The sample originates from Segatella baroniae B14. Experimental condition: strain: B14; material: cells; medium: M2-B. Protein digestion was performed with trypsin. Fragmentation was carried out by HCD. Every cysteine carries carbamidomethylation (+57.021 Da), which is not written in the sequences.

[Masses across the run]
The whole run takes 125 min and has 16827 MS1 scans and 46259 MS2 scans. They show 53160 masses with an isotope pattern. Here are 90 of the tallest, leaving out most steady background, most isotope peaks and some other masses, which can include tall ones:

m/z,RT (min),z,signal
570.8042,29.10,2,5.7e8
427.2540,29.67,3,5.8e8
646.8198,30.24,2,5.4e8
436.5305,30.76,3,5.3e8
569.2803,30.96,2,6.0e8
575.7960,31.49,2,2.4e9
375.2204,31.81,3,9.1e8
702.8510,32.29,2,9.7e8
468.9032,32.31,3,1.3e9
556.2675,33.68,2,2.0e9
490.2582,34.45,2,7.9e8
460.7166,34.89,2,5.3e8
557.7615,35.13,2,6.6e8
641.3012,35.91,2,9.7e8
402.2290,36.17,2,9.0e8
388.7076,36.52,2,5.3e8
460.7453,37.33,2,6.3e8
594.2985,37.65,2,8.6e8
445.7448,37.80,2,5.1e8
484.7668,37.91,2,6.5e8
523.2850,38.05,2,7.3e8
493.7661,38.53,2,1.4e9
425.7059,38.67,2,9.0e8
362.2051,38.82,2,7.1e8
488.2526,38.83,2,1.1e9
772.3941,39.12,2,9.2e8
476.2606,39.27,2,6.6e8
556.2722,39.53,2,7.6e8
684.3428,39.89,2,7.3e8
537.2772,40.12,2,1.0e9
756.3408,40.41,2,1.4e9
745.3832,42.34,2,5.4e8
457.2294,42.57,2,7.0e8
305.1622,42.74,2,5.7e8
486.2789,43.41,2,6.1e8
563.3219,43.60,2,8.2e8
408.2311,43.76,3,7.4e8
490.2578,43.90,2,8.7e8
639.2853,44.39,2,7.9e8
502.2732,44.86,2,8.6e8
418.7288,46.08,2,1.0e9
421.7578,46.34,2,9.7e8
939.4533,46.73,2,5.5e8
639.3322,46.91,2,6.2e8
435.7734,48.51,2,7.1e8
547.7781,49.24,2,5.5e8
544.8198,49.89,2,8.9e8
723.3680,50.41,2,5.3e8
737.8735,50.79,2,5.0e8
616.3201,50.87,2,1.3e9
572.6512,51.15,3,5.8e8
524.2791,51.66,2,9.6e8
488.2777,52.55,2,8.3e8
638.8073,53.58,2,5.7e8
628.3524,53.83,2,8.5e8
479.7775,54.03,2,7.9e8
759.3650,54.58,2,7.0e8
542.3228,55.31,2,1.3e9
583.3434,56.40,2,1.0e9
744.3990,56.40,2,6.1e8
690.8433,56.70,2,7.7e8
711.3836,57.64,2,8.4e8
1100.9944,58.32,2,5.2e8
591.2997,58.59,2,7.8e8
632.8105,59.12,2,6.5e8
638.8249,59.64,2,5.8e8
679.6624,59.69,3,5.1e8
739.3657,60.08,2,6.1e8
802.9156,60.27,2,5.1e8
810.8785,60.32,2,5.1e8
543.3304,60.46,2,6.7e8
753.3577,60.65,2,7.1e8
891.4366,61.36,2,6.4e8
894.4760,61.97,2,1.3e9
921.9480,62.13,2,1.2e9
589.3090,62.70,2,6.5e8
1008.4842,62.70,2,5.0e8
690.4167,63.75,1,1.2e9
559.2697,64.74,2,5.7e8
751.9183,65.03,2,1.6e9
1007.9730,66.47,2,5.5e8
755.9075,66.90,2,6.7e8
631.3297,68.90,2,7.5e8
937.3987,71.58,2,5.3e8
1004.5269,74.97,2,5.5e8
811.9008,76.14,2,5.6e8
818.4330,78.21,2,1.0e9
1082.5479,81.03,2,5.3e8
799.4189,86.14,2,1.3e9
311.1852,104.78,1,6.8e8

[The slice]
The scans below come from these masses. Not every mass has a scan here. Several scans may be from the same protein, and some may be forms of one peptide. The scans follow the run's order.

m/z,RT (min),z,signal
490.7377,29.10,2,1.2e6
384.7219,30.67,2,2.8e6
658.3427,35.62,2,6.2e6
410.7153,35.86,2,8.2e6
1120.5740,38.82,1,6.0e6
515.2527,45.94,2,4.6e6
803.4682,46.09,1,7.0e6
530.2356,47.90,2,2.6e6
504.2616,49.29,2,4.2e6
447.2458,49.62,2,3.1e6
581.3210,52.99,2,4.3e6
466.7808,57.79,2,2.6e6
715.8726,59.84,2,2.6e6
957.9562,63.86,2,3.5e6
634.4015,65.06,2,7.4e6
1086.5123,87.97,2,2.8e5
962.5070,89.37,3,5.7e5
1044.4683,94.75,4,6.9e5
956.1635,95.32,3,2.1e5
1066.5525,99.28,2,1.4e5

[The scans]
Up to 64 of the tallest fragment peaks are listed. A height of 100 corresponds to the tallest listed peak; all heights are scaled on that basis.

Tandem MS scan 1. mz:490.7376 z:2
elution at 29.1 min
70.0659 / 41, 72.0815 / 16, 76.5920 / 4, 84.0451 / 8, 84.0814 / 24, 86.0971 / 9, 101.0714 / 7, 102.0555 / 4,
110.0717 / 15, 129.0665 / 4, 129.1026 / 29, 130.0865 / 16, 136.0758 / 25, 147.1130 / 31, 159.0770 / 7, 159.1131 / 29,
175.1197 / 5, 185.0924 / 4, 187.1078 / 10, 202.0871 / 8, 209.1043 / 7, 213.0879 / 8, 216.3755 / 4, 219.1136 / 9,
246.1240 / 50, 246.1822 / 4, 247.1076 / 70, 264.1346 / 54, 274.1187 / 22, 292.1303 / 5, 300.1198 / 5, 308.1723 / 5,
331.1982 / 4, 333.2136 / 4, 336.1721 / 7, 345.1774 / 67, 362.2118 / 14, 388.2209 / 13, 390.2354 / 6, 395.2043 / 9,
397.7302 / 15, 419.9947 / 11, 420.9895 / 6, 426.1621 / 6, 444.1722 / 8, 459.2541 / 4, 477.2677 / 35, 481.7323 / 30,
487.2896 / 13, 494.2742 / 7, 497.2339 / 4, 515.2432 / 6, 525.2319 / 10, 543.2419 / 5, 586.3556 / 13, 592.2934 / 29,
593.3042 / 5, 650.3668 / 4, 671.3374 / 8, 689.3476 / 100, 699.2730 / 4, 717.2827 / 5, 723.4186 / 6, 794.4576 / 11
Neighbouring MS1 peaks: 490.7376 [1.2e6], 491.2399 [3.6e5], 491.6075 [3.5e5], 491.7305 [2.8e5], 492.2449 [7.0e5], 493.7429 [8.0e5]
Peak annotations: 70.07 P immonium; 72.08 V immonium; 84.05 Q-NH3 immonium; 84.08 K-NH3 immonium; 101.07 a1; 129.10 y1-H2O; 130.09 y1-NH3; 136.08 Y immonium; 147.11 y1; 185.09 int. PD-CO; 187.11 y4-NH3(2+); 213.09 int. PD; 246.18 y2; 264.13 a2; 274.12 b2-H2O; 292.13 b2; 300.12 int. PDS; 333.21 y3; 336.17 y7-H2O(2+); 345.18 y7(2+); 390.24 y4; 444.17 int. PDSGS; 459.25 y5-H2O; 477.27 y5; 481.73 p-H2O(2+); 543.24 int. PDSGSV; 592.29 y6; 671.34 y7-H2O; 689.35 y7; 717.28 b7-H2O
Putative IDs:
* QYPDSGSVK [very high]
From: Uncharacterized protein (PBR_0693, D8DYF3, Segatella baroniae)

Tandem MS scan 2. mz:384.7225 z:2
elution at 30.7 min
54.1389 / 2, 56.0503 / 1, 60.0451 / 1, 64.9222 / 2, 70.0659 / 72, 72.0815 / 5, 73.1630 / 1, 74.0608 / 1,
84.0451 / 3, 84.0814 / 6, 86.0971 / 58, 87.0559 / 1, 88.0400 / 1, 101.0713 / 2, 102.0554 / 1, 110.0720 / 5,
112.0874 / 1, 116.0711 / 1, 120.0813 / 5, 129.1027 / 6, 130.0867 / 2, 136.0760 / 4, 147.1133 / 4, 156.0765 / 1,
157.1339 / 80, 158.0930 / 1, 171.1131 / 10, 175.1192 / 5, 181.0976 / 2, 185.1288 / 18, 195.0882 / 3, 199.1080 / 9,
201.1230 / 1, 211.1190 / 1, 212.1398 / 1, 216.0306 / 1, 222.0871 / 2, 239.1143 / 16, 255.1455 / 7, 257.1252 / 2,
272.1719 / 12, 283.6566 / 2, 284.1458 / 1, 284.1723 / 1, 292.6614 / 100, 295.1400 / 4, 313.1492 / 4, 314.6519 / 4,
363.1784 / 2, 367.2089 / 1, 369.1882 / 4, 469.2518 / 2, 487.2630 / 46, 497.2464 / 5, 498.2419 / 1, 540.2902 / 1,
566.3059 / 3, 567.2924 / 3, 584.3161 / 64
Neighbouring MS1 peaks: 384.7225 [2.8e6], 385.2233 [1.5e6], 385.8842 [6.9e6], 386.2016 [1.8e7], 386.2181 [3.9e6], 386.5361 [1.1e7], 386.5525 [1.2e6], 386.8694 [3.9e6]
Peak annotations: 70.07 P immonium; 74.06 T immonium; 86.10 L/I immonium; 87.06 N immonium; 112.09 R-NH3 immonium; 157.13 a2; 158.09 y1-NH3; 171.11 int. PT-CO; 175.12 y1; 181.10 int. PT-H2O; 185.13 b2; 199.11 int. PT; 255.15 y2-NH3; 272.17 y2; 283.66 y5-H2O(2+); 284.15 y5-NH3(2+); 292.66 y5(2+); 295.14 int. PTN-H2O; 313.15 int. PTN; 369.19 y3-NH3; 469.25 y4-H2O; 487.26 y4; 566.31 y5-H2O; 567.29 y5-NH3; 584.32 y5
Putative IDs:
* ALPTNPR [moderate]
From: Putative xylanase (PBR_1233, D8E072, Segatella baroniae), if the peptide is right

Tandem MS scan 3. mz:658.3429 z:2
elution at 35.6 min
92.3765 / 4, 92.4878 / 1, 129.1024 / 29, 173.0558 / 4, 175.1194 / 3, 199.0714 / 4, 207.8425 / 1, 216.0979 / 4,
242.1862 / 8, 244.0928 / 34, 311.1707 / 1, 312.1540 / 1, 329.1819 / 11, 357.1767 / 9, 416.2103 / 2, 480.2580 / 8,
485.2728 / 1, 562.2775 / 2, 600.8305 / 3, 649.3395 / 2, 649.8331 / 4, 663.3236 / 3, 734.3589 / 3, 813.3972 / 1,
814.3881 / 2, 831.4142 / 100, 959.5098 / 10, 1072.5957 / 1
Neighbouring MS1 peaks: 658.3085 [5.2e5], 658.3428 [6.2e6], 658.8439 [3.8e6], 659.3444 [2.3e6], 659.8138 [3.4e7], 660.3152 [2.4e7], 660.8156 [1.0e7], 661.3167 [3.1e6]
Peak annotations: 129.10 y1-H2O; 216.10 a2; 244.09 b2; 329.18 a3; 357.18 b3; 480.26 y9(2+); 600.83 y11(2+); 649.34 p-H2O(2+); 649.83 p-NH3(2+); 959.51 y9; 1072.60 y10
Putative IDs:
* DQIVDLTVGNNK [low]
From: Keratin, type I cytoskeletal 9 (KRT9, P35527, Homo sapiens) (or a close relative), a common contaminant, if the peptide is right

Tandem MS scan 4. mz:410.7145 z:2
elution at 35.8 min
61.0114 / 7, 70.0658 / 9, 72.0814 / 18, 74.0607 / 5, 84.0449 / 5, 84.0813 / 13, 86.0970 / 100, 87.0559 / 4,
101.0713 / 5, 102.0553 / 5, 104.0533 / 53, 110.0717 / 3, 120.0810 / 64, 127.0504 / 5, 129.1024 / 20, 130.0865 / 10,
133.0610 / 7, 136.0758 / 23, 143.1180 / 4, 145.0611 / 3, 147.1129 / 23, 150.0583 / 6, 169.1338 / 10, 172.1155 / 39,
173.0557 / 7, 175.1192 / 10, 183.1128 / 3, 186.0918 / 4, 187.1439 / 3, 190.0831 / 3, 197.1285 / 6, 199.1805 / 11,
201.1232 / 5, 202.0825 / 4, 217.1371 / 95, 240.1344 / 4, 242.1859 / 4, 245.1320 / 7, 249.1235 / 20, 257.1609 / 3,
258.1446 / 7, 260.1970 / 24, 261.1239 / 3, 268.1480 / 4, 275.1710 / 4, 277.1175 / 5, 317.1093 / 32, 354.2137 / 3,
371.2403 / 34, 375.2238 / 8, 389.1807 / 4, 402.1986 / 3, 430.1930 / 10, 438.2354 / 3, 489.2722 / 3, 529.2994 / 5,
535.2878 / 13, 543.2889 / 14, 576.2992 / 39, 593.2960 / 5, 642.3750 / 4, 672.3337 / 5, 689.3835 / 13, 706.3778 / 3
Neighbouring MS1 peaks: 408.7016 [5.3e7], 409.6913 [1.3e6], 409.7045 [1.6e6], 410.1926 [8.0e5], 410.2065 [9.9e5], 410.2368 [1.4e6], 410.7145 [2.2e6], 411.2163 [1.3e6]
Peak annotations: 70.07 P immonium; 84.04 Q-NH3 immonium; 84.08 K-NH3 immonium; 86.10 L/I immonium; 101.07 Q immonium; 129.10 y1-H2O; 130.09 y1-NH3; 136.08 Y immonium; 145.06 a2; 147.11 y1; 173.06 b2; 257.16 y2-H2O; 258.14 a3; 268.15 y4(2+); 275.17 y2; 389.18 int. PYQ; 402.20 p-NH3(2+); 438.24 y3; 535.29 y4
Putative IDs:
* GDLPYQK [very high]
From: Putative xylanase (PBR_1233, D8E072, Segatella baroniae)

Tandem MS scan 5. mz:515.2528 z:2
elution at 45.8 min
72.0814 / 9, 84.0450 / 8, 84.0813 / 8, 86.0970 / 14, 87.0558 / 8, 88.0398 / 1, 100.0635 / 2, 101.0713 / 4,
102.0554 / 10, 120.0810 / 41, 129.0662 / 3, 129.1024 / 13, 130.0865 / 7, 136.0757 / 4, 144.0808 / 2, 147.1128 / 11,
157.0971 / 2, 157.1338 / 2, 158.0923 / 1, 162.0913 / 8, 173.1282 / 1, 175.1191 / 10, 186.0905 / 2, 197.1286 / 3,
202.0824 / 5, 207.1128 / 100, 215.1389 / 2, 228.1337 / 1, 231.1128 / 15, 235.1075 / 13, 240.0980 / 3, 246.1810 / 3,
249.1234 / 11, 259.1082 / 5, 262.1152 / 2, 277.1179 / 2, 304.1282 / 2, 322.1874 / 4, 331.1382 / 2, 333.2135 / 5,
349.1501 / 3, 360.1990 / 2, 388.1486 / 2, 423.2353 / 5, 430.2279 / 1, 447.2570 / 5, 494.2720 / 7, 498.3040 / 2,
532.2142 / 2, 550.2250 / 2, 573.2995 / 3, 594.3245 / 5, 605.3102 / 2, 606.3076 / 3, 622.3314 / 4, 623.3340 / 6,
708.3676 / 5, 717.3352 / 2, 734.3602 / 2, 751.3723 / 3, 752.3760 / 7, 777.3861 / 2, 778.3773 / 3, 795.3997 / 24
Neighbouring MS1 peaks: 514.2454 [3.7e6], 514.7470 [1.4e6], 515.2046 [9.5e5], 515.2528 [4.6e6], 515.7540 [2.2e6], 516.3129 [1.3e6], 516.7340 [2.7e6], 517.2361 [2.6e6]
Peak annotations: 72.08 V immonium; 84.08 K-NH3 immonium; 87.06 N immonium; 120.08 F immonium; 129.10 y1-H2O; 130.09 y1-NH3; 147.11 y1; 202.08 int. SN; 207.11 a2; 235.11 b2; 246.18 y2; 304.13 b3-H2O; 331.14 int. FSN-H2O; 333.21 y3; 349.15 int. FSN; 430.23 y4-NH3; 447.26 y4; 594.32 y5; 708.37 y6; 777.39 y7-H2O; 778.38 y7-NH3; 795.40 y7
Putative IDs:
* SFSNFNSVK [very high]
From: Putative xylanase (PBR_1233, D8E072, Segatella baroniae)
Probably co-isolated: EFEQATFR (2+, m/z 514.25): 175.12 y1; 277.12 b2; 322.19 y2; 423.24 y3; 494.27 y4; 622.33 y5; 751.37 y6

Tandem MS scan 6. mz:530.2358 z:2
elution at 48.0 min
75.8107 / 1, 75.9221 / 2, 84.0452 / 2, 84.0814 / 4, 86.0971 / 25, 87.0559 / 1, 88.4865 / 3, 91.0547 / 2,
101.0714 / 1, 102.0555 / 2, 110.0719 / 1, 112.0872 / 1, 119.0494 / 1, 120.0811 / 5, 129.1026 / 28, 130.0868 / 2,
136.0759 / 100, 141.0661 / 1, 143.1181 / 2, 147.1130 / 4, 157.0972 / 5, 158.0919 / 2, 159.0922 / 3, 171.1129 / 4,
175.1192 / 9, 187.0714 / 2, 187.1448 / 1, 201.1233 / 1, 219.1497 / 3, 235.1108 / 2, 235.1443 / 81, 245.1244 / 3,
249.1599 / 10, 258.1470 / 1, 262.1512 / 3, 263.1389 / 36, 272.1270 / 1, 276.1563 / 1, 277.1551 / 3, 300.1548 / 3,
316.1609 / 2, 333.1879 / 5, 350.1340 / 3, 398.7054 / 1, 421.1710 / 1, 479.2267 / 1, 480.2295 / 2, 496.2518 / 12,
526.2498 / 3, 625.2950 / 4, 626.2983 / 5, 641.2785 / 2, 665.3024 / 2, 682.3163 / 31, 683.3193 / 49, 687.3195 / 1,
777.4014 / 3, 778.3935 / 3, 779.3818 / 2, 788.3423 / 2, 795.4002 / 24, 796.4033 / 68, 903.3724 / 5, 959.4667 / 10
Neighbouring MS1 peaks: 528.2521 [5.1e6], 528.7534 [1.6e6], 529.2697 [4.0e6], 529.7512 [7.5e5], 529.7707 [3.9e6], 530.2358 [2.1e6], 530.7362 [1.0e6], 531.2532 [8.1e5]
Peak annotations: 84.05 E-H2O immonium; 84.08 K-NH3 immonium; 102.06 E immonium; 120.08 F immonium; 129.10 a2; 130.09 y1-NH3; 136.08 Y immonium; 147.11 y1; 157.10 b2; 258.15 y2-H2O; 272.13 b3; 276.16 y2; 350.13 int. FDS; 526.25 y4; 641.28 y5; 788.34 y6; 903.37 y7
Putative IDs:
* GVDFDSYEK [very high]
From: Uncharacterized protein (PBR_0693, D8DYF3, Segatella baroniae)
Probably co-isolated: VYLGEYASR (2+, m/z 529.27): 175.12 y1; 262.15 y2; 263.14 b2; 333.19 y3; 496.25 y4; 625.30 y5; 682.32 y6; 795.40 y7

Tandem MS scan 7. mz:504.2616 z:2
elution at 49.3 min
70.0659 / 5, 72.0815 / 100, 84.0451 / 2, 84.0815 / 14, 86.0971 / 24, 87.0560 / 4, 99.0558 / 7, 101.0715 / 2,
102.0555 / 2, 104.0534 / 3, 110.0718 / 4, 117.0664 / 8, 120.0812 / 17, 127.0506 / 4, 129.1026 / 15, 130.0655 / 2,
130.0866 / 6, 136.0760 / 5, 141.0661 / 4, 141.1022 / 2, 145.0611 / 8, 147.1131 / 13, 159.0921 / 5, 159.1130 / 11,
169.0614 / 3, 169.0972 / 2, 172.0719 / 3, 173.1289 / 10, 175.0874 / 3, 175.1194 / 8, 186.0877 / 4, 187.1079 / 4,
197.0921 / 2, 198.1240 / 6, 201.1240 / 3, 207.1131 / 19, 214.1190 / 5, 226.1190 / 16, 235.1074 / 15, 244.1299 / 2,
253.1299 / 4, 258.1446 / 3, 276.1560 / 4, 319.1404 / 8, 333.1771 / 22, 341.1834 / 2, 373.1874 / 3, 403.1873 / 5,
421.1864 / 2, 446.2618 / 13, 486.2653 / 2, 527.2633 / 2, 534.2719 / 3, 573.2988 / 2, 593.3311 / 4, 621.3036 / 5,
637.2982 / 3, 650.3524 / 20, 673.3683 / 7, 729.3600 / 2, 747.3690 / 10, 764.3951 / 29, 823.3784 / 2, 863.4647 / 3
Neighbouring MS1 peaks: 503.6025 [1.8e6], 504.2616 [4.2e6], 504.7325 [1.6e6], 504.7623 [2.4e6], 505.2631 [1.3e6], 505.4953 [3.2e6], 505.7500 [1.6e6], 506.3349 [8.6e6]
Peak annotations: 72.08 V immonium; 84.05 E-H2O immonium; 84.08 K-NH3 immonium; 86.10 L/I immonium; 87.06 N immonium; 102.06 E immonium; 117.07 a2; 120.08 F immonium; 127.05 b2-H2O; 129.10 y1-H2O; 130.09 y1-NH3; 145.06 b2; 147.11 y1; 159.11 int. SV-CO; 169.10 int. SV-H2O; 172.07 int. NG; 187.11 int. SV; 214.12 int. VN; 226.12 b3-H2O; 244.13 b3; 258.14 y2-H2O; 276.16 y2; 319.14 int. NGF; 333.18 y3; 446.26 y4; 593.33 y5; 650.35 y6; 747.37 y7-NH3; 764.40 y7; 863.46 y8
Putative IDs:
* GSVNGFLGEK [very high]
From: Putative xylanase (PBR_1233, D8E072, Segatella baroniae)

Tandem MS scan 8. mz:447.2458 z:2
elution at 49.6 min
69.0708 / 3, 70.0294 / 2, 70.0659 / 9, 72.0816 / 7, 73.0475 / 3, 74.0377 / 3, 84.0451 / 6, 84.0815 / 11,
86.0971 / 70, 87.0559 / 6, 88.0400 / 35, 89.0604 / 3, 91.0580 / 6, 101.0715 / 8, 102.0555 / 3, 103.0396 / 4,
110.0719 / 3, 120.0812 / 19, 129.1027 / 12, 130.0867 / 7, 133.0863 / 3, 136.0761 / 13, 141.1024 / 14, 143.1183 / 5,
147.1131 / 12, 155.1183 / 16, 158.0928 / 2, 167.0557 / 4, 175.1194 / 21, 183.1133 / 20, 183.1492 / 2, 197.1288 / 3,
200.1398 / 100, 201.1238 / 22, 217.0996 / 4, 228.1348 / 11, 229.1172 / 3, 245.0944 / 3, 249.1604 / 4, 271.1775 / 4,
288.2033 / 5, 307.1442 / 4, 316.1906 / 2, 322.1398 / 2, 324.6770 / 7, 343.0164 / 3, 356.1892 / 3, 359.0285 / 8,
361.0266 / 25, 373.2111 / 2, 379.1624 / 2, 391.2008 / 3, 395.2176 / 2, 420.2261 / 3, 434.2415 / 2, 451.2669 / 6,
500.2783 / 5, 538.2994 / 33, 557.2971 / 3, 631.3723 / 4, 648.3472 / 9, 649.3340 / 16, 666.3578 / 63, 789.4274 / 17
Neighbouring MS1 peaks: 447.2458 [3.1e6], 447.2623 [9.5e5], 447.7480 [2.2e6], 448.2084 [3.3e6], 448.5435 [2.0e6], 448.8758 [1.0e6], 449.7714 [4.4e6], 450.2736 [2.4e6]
Peak annotations: 84.05 Q-NH3 immonium; 86.10 L/I immonium; 87.06 a1; 101.07 Q immonium; 136.08 Y immonium; 158.09 y1-NH3; 175.12 y1; 200.14 a2; 228.13 b2; 271.18 y2-NH3; 288.20 y2; 324.68 y5-H2O(2+); 356.19 b3; 379.16 int. QSY; 434.24 y3-NH3; 451.27 y3; 538.30 y4; 648.35 y5-H2O; 649.33 y5-NH3; 666.36 y5
Putative IDs:
* NIQSYLR [very high]
From: Uncharacterized protein (PBR_0693, D8DYF3, Segatella baroniae)

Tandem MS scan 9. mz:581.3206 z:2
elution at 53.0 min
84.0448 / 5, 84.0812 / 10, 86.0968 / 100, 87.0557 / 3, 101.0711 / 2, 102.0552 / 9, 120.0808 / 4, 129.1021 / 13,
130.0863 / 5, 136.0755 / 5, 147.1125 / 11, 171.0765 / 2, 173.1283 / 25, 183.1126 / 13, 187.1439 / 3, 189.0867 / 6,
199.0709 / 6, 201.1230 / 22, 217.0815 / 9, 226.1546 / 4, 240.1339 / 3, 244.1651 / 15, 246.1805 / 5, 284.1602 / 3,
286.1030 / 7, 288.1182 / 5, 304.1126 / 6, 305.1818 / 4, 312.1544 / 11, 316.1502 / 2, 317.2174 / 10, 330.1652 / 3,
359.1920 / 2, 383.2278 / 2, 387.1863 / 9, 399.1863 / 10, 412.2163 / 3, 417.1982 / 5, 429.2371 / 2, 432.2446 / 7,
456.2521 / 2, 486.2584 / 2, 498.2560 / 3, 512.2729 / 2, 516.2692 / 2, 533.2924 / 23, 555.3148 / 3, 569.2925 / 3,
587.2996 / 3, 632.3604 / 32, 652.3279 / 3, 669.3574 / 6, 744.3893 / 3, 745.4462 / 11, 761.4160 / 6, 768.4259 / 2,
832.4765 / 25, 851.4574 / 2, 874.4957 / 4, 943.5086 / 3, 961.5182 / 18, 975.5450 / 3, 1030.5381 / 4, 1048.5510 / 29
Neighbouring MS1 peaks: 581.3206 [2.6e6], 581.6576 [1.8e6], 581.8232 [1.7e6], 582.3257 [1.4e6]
Peak annotations: 84.04 E-H2O immonium; 84.08 K-NH3 immonium; 86.10 L/I immonium; 102.06 E immonium; 129.10 y1-H2O; 130.09 y1-NH3; 147.11 y1; 173.13 a2; 183.11 b2-H2O; 189.09 int. SE-CO; 199.07 int. SE-H2O; 201.12 b2; 217.08 int. SE; 246.18 y2; 286.10 int. SES-H2O; 288.12 int. TDA; 304.11 int. SES; 312.15 b3-H2O; 316.15 int. VTD; 317.22 y3; 330.17 b3; 387.19 int. VTDA; 399.19 b4-H2O; 417.20 b4; 429.24 int. ESIV; 432.24 y4; 512.27 b5-H2O; 516.27 y5-NH3; 533.29 y5; 632.36 y6; 745.45 y7; 832.48 y8; 943.51 y9-H2O; 961.52 y9; 1030.54 y10-H2O; 1048.55 y10
Putative IDs:
* ISESIVTDAVK [very high]
From: Uncharacterized protein (PBR_0693, D8DYF3, Segatella baroniae)
Probably co-isolated: KEPTVNVTIQNTISAK (3+, m/z 581.66): 305.18 y3; 555.31 b5; 669.36 b6; 761.42 y7; 768.43 b7; 874.50 y8; 975.55 y9

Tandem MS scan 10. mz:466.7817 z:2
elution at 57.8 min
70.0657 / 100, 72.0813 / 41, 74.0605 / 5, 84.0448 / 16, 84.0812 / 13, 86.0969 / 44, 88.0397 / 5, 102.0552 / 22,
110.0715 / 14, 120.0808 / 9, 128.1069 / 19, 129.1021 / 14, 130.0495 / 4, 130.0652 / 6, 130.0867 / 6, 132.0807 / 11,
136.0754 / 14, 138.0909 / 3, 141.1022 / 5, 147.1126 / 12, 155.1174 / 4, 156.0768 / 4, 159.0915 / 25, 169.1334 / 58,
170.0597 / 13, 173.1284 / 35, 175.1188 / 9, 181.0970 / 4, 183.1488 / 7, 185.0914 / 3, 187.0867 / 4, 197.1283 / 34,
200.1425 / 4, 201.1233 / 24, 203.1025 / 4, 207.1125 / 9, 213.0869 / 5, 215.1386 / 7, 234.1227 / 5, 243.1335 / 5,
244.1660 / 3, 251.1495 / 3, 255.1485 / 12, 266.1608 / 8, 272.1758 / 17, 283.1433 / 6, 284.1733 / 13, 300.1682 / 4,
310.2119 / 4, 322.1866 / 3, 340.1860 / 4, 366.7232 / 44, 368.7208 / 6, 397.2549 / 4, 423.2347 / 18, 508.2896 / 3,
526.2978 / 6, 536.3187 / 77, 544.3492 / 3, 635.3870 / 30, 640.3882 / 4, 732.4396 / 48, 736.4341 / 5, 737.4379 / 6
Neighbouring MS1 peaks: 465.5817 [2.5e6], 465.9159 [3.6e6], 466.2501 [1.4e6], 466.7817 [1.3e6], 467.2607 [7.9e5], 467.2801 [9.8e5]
Peak annotations: 70.07 P immonium; 72.08 V immonium; 74.06 T immonium; 86.10 L/I immonium; 120.08 F immonium; 169.13 int. PV-CO; 173.13 a2; 175.12 y1; 197.13 int. PV; 201.12 b2; 215.14 int. IT; 310.21 int. PVI; 322.19 y2; 366.72 y6(2+); 423.23 y3; 536.32 y4; 635.39 y5; 732.44 y6
Putative IDs:
* VTPVITFR [very high]
From: Uncharacterized protein (PBR_0693, D8DYF3, Segatella baroniae)

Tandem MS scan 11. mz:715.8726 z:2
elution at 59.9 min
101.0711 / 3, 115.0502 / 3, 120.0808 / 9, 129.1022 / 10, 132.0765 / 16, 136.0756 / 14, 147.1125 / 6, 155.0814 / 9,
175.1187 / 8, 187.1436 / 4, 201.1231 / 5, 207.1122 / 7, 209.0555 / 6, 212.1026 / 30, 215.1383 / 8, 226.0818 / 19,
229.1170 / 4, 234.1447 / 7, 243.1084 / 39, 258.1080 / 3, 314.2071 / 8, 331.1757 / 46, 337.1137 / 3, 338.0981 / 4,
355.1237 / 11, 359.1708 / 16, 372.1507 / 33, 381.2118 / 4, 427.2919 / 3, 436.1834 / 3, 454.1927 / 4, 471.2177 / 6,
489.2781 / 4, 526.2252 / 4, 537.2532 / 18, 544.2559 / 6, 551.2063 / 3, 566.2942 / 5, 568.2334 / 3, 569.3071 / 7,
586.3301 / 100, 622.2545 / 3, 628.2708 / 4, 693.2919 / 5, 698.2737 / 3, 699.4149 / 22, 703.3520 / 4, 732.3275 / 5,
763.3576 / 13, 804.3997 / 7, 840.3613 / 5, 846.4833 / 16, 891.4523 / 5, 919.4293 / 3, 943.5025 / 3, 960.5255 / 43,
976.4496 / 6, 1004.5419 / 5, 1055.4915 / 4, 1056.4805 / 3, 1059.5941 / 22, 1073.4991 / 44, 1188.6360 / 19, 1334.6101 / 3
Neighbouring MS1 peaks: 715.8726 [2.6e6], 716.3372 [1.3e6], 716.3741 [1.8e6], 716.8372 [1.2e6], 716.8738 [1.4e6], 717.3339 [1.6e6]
Peak annotations: 101.07 Q immonium; 115.05 int. GG; 120.08 F immonium; 155.08 int. PG; 175.12 y1; 201.12 int. SI; 212.10 int. PGG; 226.08 b2-NH3; 229.12 int. EV; 243.11 b2; 258.11 int. QE; 355.12 b3-NH3; 372.15 b3; 454.19 b4-NH3; 471.22 b4; 489.28 y5; 568.23 b5-NH3; 569.31 y6-NH3; 586.33 y6; 699.41 y7; 732.33 b6; 846.48 y8; 943.50 y9-NH3; 960.53 y9; 1059.59 y10; 1188.64 y11
Putative IDs:
* NQEVNFIPGGSIR [very high]
From: Uncharacterized protein (PBR_0693, D8DYF3, Segatella baroniae)

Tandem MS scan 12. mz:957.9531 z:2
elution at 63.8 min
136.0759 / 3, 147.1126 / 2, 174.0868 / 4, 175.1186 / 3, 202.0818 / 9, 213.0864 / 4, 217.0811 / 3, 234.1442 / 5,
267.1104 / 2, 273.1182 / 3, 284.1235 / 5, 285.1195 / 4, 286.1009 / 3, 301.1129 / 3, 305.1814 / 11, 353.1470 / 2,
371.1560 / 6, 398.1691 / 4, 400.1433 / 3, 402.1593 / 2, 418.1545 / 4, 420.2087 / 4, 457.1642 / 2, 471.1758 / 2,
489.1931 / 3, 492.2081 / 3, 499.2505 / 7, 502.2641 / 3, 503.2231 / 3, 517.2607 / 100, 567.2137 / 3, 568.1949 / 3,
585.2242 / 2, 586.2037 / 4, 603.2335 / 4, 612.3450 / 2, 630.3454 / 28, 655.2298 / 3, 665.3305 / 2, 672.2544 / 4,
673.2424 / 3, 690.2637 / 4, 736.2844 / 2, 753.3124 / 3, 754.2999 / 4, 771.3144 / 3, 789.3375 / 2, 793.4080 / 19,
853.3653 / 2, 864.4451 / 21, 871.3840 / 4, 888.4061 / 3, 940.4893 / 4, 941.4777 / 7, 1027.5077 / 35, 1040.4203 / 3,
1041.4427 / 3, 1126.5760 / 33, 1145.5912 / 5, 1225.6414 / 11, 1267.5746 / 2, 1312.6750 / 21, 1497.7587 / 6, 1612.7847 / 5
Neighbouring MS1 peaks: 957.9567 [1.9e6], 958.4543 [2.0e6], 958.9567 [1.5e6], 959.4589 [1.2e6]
Peak annotations: 136.08 Y immonium; 147.11 y1; 174.09 a2; 202.08 b2; 213.09 int. PD; 217.08 int. TD; 234.14 y2; 273.12 int. GQS; 284.12 int. PDA; 285.12 b3-H2O; 286.10 b3-NH3; 301.11 int. DGQ; 305.18 y3; 371.16 int. PDAS; 398.17 int. YAY; 400.14 b4-H2O; 402.16 int. TDGQ; 418.15 b4; 420.21 y4; 457.16 b5-H2O; 499.25 y5-H2O; 517.26 y5; 585.22 b6-H2O; 586.20 b6-NH3; 603.23 b6; 630.35 y6; 672.25 b7-H2O; 673.24 b7-NH3; 690.26 b7; 789.34 b8; 793.41 y7; 864.45 y8; 871.38 b9-NH3; 888.41 b9; 1027.51 y9; 1126.58 y10; 1225.64 y11; 1312.68 y12; 1497.76 y14; 1612.78 y15
Putative IDs:
* NSTDGQSVVYAYLPDASK [very high]
From: Putative xylanase (PBR_1233, D8E072, Segatella baroniae)

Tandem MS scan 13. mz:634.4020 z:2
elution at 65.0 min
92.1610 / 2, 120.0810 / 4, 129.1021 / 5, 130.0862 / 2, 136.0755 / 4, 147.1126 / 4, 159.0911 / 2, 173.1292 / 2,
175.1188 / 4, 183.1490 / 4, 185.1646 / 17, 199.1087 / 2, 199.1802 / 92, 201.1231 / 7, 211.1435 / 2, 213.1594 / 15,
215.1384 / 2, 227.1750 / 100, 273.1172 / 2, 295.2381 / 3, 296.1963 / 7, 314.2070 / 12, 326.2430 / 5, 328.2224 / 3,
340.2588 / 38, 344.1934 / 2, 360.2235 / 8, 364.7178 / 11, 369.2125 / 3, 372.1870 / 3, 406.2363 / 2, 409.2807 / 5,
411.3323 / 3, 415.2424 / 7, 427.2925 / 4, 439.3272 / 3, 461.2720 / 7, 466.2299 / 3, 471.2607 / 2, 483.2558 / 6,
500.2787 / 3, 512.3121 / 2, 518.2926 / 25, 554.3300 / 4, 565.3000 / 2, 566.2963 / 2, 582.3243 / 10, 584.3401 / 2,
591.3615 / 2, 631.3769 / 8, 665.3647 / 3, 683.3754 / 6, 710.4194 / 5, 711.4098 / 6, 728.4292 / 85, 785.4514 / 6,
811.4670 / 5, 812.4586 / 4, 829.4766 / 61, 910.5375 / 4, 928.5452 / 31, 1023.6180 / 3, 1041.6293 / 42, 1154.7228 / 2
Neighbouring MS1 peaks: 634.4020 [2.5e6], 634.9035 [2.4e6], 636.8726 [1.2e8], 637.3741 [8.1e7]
Peak annotations: 129.10 y1-H2O; 130.09 y1-NH3; 147.11 y1; 173.13 int. VT-CO; 183.15 int. PI-CO; 185.16 int. LV-CO; 199.11 int. TP; 199.18 a2; 201.12 int. VT; 211.14 int. PI; 213.16 int. LV; 227.18 b2; 273.12 int. GTN; 296.20 int. LVT-H2O; 314.21 int. LVT; 326.24 int. ILV; 340.26 b3; 360.22 y3; 364.72 y7(2+); 369.21 int. TPIG; 372.19 int. GTNV; 406.24 y8-H2O(2+); 411.33 a4; 415.24 y8(2+); 427.29 int. ILVT; 439.33 b4; 461.27 y4; 483.26 int. PIGTN; 500.28 y5-H2O; 512.31 y10-H2O(2+); 518.29 y5; 582.32 int. PIGTNV; 631.38 y6; 710.42 y7-H2O; 711.41 y7-NH3; 728.43 y7; 811.47 y8-H2O; 829.48 y8; 910.54 y9-H2O; 928.55 y9; 1023.62 y10-H2O; 1041.63 y10; 1154.72 y11
Putative IDs:
* IILVTPIGTNVK [very high]
From: Putative xylanase (PBR_1233, D8E072, Segatella baroniae)

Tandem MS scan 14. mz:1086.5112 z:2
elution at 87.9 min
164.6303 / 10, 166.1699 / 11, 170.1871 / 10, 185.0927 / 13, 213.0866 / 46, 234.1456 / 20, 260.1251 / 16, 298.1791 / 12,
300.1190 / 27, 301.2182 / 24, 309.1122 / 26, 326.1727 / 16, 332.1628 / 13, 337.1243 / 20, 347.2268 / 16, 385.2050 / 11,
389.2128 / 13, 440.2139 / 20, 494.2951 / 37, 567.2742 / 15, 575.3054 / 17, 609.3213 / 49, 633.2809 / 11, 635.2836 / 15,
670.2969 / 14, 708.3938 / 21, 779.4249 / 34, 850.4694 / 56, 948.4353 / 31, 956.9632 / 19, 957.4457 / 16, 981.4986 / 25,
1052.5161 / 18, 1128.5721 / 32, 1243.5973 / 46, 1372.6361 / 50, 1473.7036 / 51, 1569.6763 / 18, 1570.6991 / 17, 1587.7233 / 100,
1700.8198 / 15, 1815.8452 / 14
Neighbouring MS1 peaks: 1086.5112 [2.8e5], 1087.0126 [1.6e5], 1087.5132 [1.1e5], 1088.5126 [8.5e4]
Peak annotations: 185.09 int. SP; 213.09 int. PD; 234.15 y2; 260.13 b3; 300.12 int. SPD; 326.17 int. PDI; 347.23 y3; 440.21 int. PDIN; 494.30 y4; 567.27 b6-H2O; 609.32 y5; 708.39 y6; 779.42 y7; 850.47 y8; 948.44 y17-NH3(2+); 956.96 y17(2+); 981.50 y9; 1128.57 y10; 1243.60 y11; 1372.64 y12; 1473.70 y13; 1570.70 y14-NH3; 1587.72 y14; 1700.82 y15; 1815.85 y16
Putative IDs:
* TASPDINTEDFMAAVDFLSK [very high]
From: Membrane protein (PBR_2194, D8DWW6, Segatella baroniae)

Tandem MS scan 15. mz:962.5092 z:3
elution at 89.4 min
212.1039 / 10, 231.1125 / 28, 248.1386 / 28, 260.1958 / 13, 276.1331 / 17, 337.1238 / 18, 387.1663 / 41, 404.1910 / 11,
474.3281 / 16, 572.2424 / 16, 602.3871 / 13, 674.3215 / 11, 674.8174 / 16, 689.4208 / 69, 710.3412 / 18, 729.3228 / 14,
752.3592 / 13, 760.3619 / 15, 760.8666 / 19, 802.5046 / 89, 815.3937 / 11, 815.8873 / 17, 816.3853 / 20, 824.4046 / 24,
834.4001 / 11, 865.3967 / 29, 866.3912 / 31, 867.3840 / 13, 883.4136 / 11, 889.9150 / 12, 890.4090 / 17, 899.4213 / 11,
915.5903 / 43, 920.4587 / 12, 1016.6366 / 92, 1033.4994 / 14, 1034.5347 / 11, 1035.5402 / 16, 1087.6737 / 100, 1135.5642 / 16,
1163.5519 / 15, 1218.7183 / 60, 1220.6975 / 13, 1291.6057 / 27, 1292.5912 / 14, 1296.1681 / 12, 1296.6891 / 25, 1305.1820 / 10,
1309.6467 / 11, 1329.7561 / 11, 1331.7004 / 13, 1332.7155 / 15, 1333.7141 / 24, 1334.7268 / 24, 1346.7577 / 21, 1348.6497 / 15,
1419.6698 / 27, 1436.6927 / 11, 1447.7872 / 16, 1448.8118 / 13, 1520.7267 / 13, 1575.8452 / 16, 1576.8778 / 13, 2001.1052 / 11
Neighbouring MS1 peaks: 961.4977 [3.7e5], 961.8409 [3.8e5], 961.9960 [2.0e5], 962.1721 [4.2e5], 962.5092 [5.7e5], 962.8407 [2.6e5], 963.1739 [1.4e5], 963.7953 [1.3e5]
Peak annotations: 248.14 a2; 260.20 y2; 276.13 b2; 387.17 b3-NH3; 404.19 b3; 474.33 y4; 572.24 b5-H2O; 602.39 y5; 674.32 b13-H2O(2+); 674.82 b13-NH3(2+); 689.42 y6; 710.34 b14-NH3(2+); 729.32 b7-NH3; 760.36 b15-H2O(2+); 760.87 b15-NH3(2+); 802.50 y7; 824.40 b16-H2O(2+); 865.40 b8-H2O; 883.41 b8; 889.92 b17-H2O(2+); 890.41 b17-NH3(2+); 915.59 y8; 1016.64 y9; 1087.67 y10; 1163.55 b11-NH3; 1218.72 y11; 1291.61 b12-NH3; 1296.17 y25-NH3(2+); 1329.76 y12-NH3; 1346.76 y12; 1419.67 b14-NH3; 1436.69 b14; 1520.73 b15-NH3; 2001.11 y19
Putative IDs:
* QFQADGVHPSIQGATQMATIISQTLLK with an M+2 precursor [high]
From: Putative xylanase (PBR_1233, D8E072, Segatella baroniae)

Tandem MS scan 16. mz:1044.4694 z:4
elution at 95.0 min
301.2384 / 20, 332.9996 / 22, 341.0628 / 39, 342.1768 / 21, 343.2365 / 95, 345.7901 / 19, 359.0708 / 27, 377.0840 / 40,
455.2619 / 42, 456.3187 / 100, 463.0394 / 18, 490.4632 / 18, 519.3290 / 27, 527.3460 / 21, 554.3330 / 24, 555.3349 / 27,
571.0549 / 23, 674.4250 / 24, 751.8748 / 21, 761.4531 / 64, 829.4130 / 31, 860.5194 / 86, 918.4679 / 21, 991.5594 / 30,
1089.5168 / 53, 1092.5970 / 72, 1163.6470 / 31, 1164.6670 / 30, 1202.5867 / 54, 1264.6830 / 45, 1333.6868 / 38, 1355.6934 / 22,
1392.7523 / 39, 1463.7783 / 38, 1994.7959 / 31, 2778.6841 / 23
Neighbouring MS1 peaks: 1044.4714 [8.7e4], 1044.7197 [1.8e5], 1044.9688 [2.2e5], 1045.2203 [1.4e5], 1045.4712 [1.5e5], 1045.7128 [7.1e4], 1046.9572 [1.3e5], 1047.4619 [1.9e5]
Peak annotations: no ion series assigned
Putative IDs: unidentified

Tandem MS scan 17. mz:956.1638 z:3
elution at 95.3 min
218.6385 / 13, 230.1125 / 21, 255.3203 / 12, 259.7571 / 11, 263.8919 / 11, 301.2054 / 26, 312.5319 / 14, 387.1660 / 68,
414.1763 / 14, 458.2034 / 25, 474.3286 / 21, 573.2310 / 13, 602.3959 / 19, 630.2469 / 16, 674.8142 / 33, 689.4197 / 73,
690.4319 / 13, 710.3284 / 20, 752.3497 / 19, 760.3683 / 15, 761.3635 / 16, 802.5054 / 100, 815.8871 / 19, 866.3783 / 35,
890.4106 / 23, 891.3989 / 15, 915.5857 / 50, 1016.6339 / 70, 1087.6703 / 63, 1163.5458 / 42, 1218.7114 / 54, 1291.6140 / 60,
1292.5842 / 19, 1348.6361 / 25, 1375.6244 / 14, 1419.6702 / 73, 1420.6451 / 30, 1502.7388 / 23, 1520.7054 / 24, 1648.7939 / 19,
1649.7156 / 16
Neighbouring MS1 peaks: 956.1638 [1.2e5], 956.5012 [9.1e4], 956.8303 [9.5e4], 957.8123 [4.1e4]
Peak annotations: 230.11 int. TQ; 387.17 b3; 458.20 b4; 474.33 y4; 573.23 b5; 630.25 b6; 674.81 b13(2+); 689.42 y6; 710.33 b14(2+); 752.35 b15-NH3(2+); 802.51 y7; 815.89 b16-H2O(2+); 866.38 b8; 890.41 b17(2+); 915.59 y8; 1016.63 y9; 1087.67 y10; 1163.55 b11; 1218.71 y11; 1291.61 b12; 1348.64 b13; 1419.67 b14; 1520.71 b15
Putative IDs:
* [Gln->pyro-Glu]-QFQADGVHPSIQGATQMATIISQTLLK [very high]
From: Putative xylanase (PBR_1233, D8E072, Segatella baroniae)

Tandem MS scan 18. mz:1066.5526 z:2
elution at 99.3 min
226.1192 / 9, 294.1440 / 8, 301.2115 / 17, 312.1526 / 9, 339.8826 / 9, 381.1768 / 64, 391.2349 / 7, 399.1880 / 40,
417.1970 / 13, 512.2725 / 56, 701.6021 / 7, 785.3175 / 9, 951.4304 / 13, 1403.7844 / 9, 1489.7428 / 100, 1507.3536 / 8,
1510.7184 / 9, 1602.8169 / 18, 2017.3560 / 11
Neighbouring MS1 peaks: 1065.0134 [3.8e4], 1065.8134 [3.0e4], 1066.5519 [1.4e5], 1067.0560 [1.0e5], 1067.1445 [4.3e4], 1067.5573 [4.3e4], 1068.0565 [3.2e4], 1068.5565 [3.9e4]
Peak annotations: no ion series assigned
Putative IDs: unassigned

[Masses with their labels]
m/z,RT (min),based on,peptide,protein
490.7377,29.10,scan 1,QYPDSGSVK,Uncharacterized protein (D8DYF3)
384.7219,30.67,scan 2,ALPTNPR (uncertain),"Putative xylanase (D8E072), if the peptide is right"
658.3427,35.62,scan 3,DQIVDLTVGNNK (uncertain),"KRT9 of Homo sapiens (or a close relative), a contaminant, if the peptide is right"
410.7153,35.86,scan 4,GDLPYQK,Putative xylanase (D8E072)
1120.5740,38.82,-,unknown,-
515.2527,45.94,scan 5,SFSNFNSVK,Putative xylanase (D8E072)
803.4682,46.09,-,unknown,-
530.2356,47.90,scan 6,GVDFDSYEK,Uncharacterized protein (D8DYF3)
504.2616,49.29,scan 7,GSVNGFLGEK,Putative xylanase (D8E072)
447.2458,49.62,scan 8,NIQSYLR,Uncharacterized protein (D8DYF3)
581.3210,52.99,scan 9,ISESIVTDAVK,Uncharacterized protein (D8DYF3)
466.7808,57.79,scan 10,VTPVITFR,Uncharacterized protein (D8DYF3)
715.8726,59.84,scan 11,NQEVNFIPGGSIR,Uncharacterized protein (D8DYF3)
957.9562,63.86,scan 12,NSTDGQSVVYAYLPDASK,Putative xylanase (D8E072)
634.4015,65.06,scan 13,IILVTPIGTNVK,Putative xylanase (D8E072)
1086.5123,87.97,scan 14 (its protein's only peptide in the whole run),TASPDINTEDFMAAVDFLSK,Membrane protein (D8DWW6) (rests on one peptide)
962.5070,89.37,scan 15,QFQADGVHPSIQGATQMATIISQTLLK with an M+2 precursor,Putative xylanase (D8E072)
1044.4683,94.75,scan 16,unknown,-
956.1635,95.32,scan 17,[Gln->pyro-Glu]-QFQADGVHPSIQGATQMATIISQTLLK,Putative xylanase (D8E072)
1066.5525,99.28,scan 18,unknown,-

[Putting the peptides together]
- Scans 1, 6, 8, 9, 10 and 11: 6 peptides of Uncharacterized protein (PBR_0693, D8DYF3, Segatella baroniae). These scans cover residues 203-209, 306-316, 333-341, 352-360, 407-419 and 540-547 of its 557 residues.
- Scans 4, 5, 7, 12, 13, 15 and 17: 6 peptides of Putative xylanase (PBR_1233, D8E072, Segatella baroniae). These scans cover residues 31-48, 170-179, 188-196, 328-334, 389-400 and 440-466 of its 479 residues. Scan 2 may belong here too.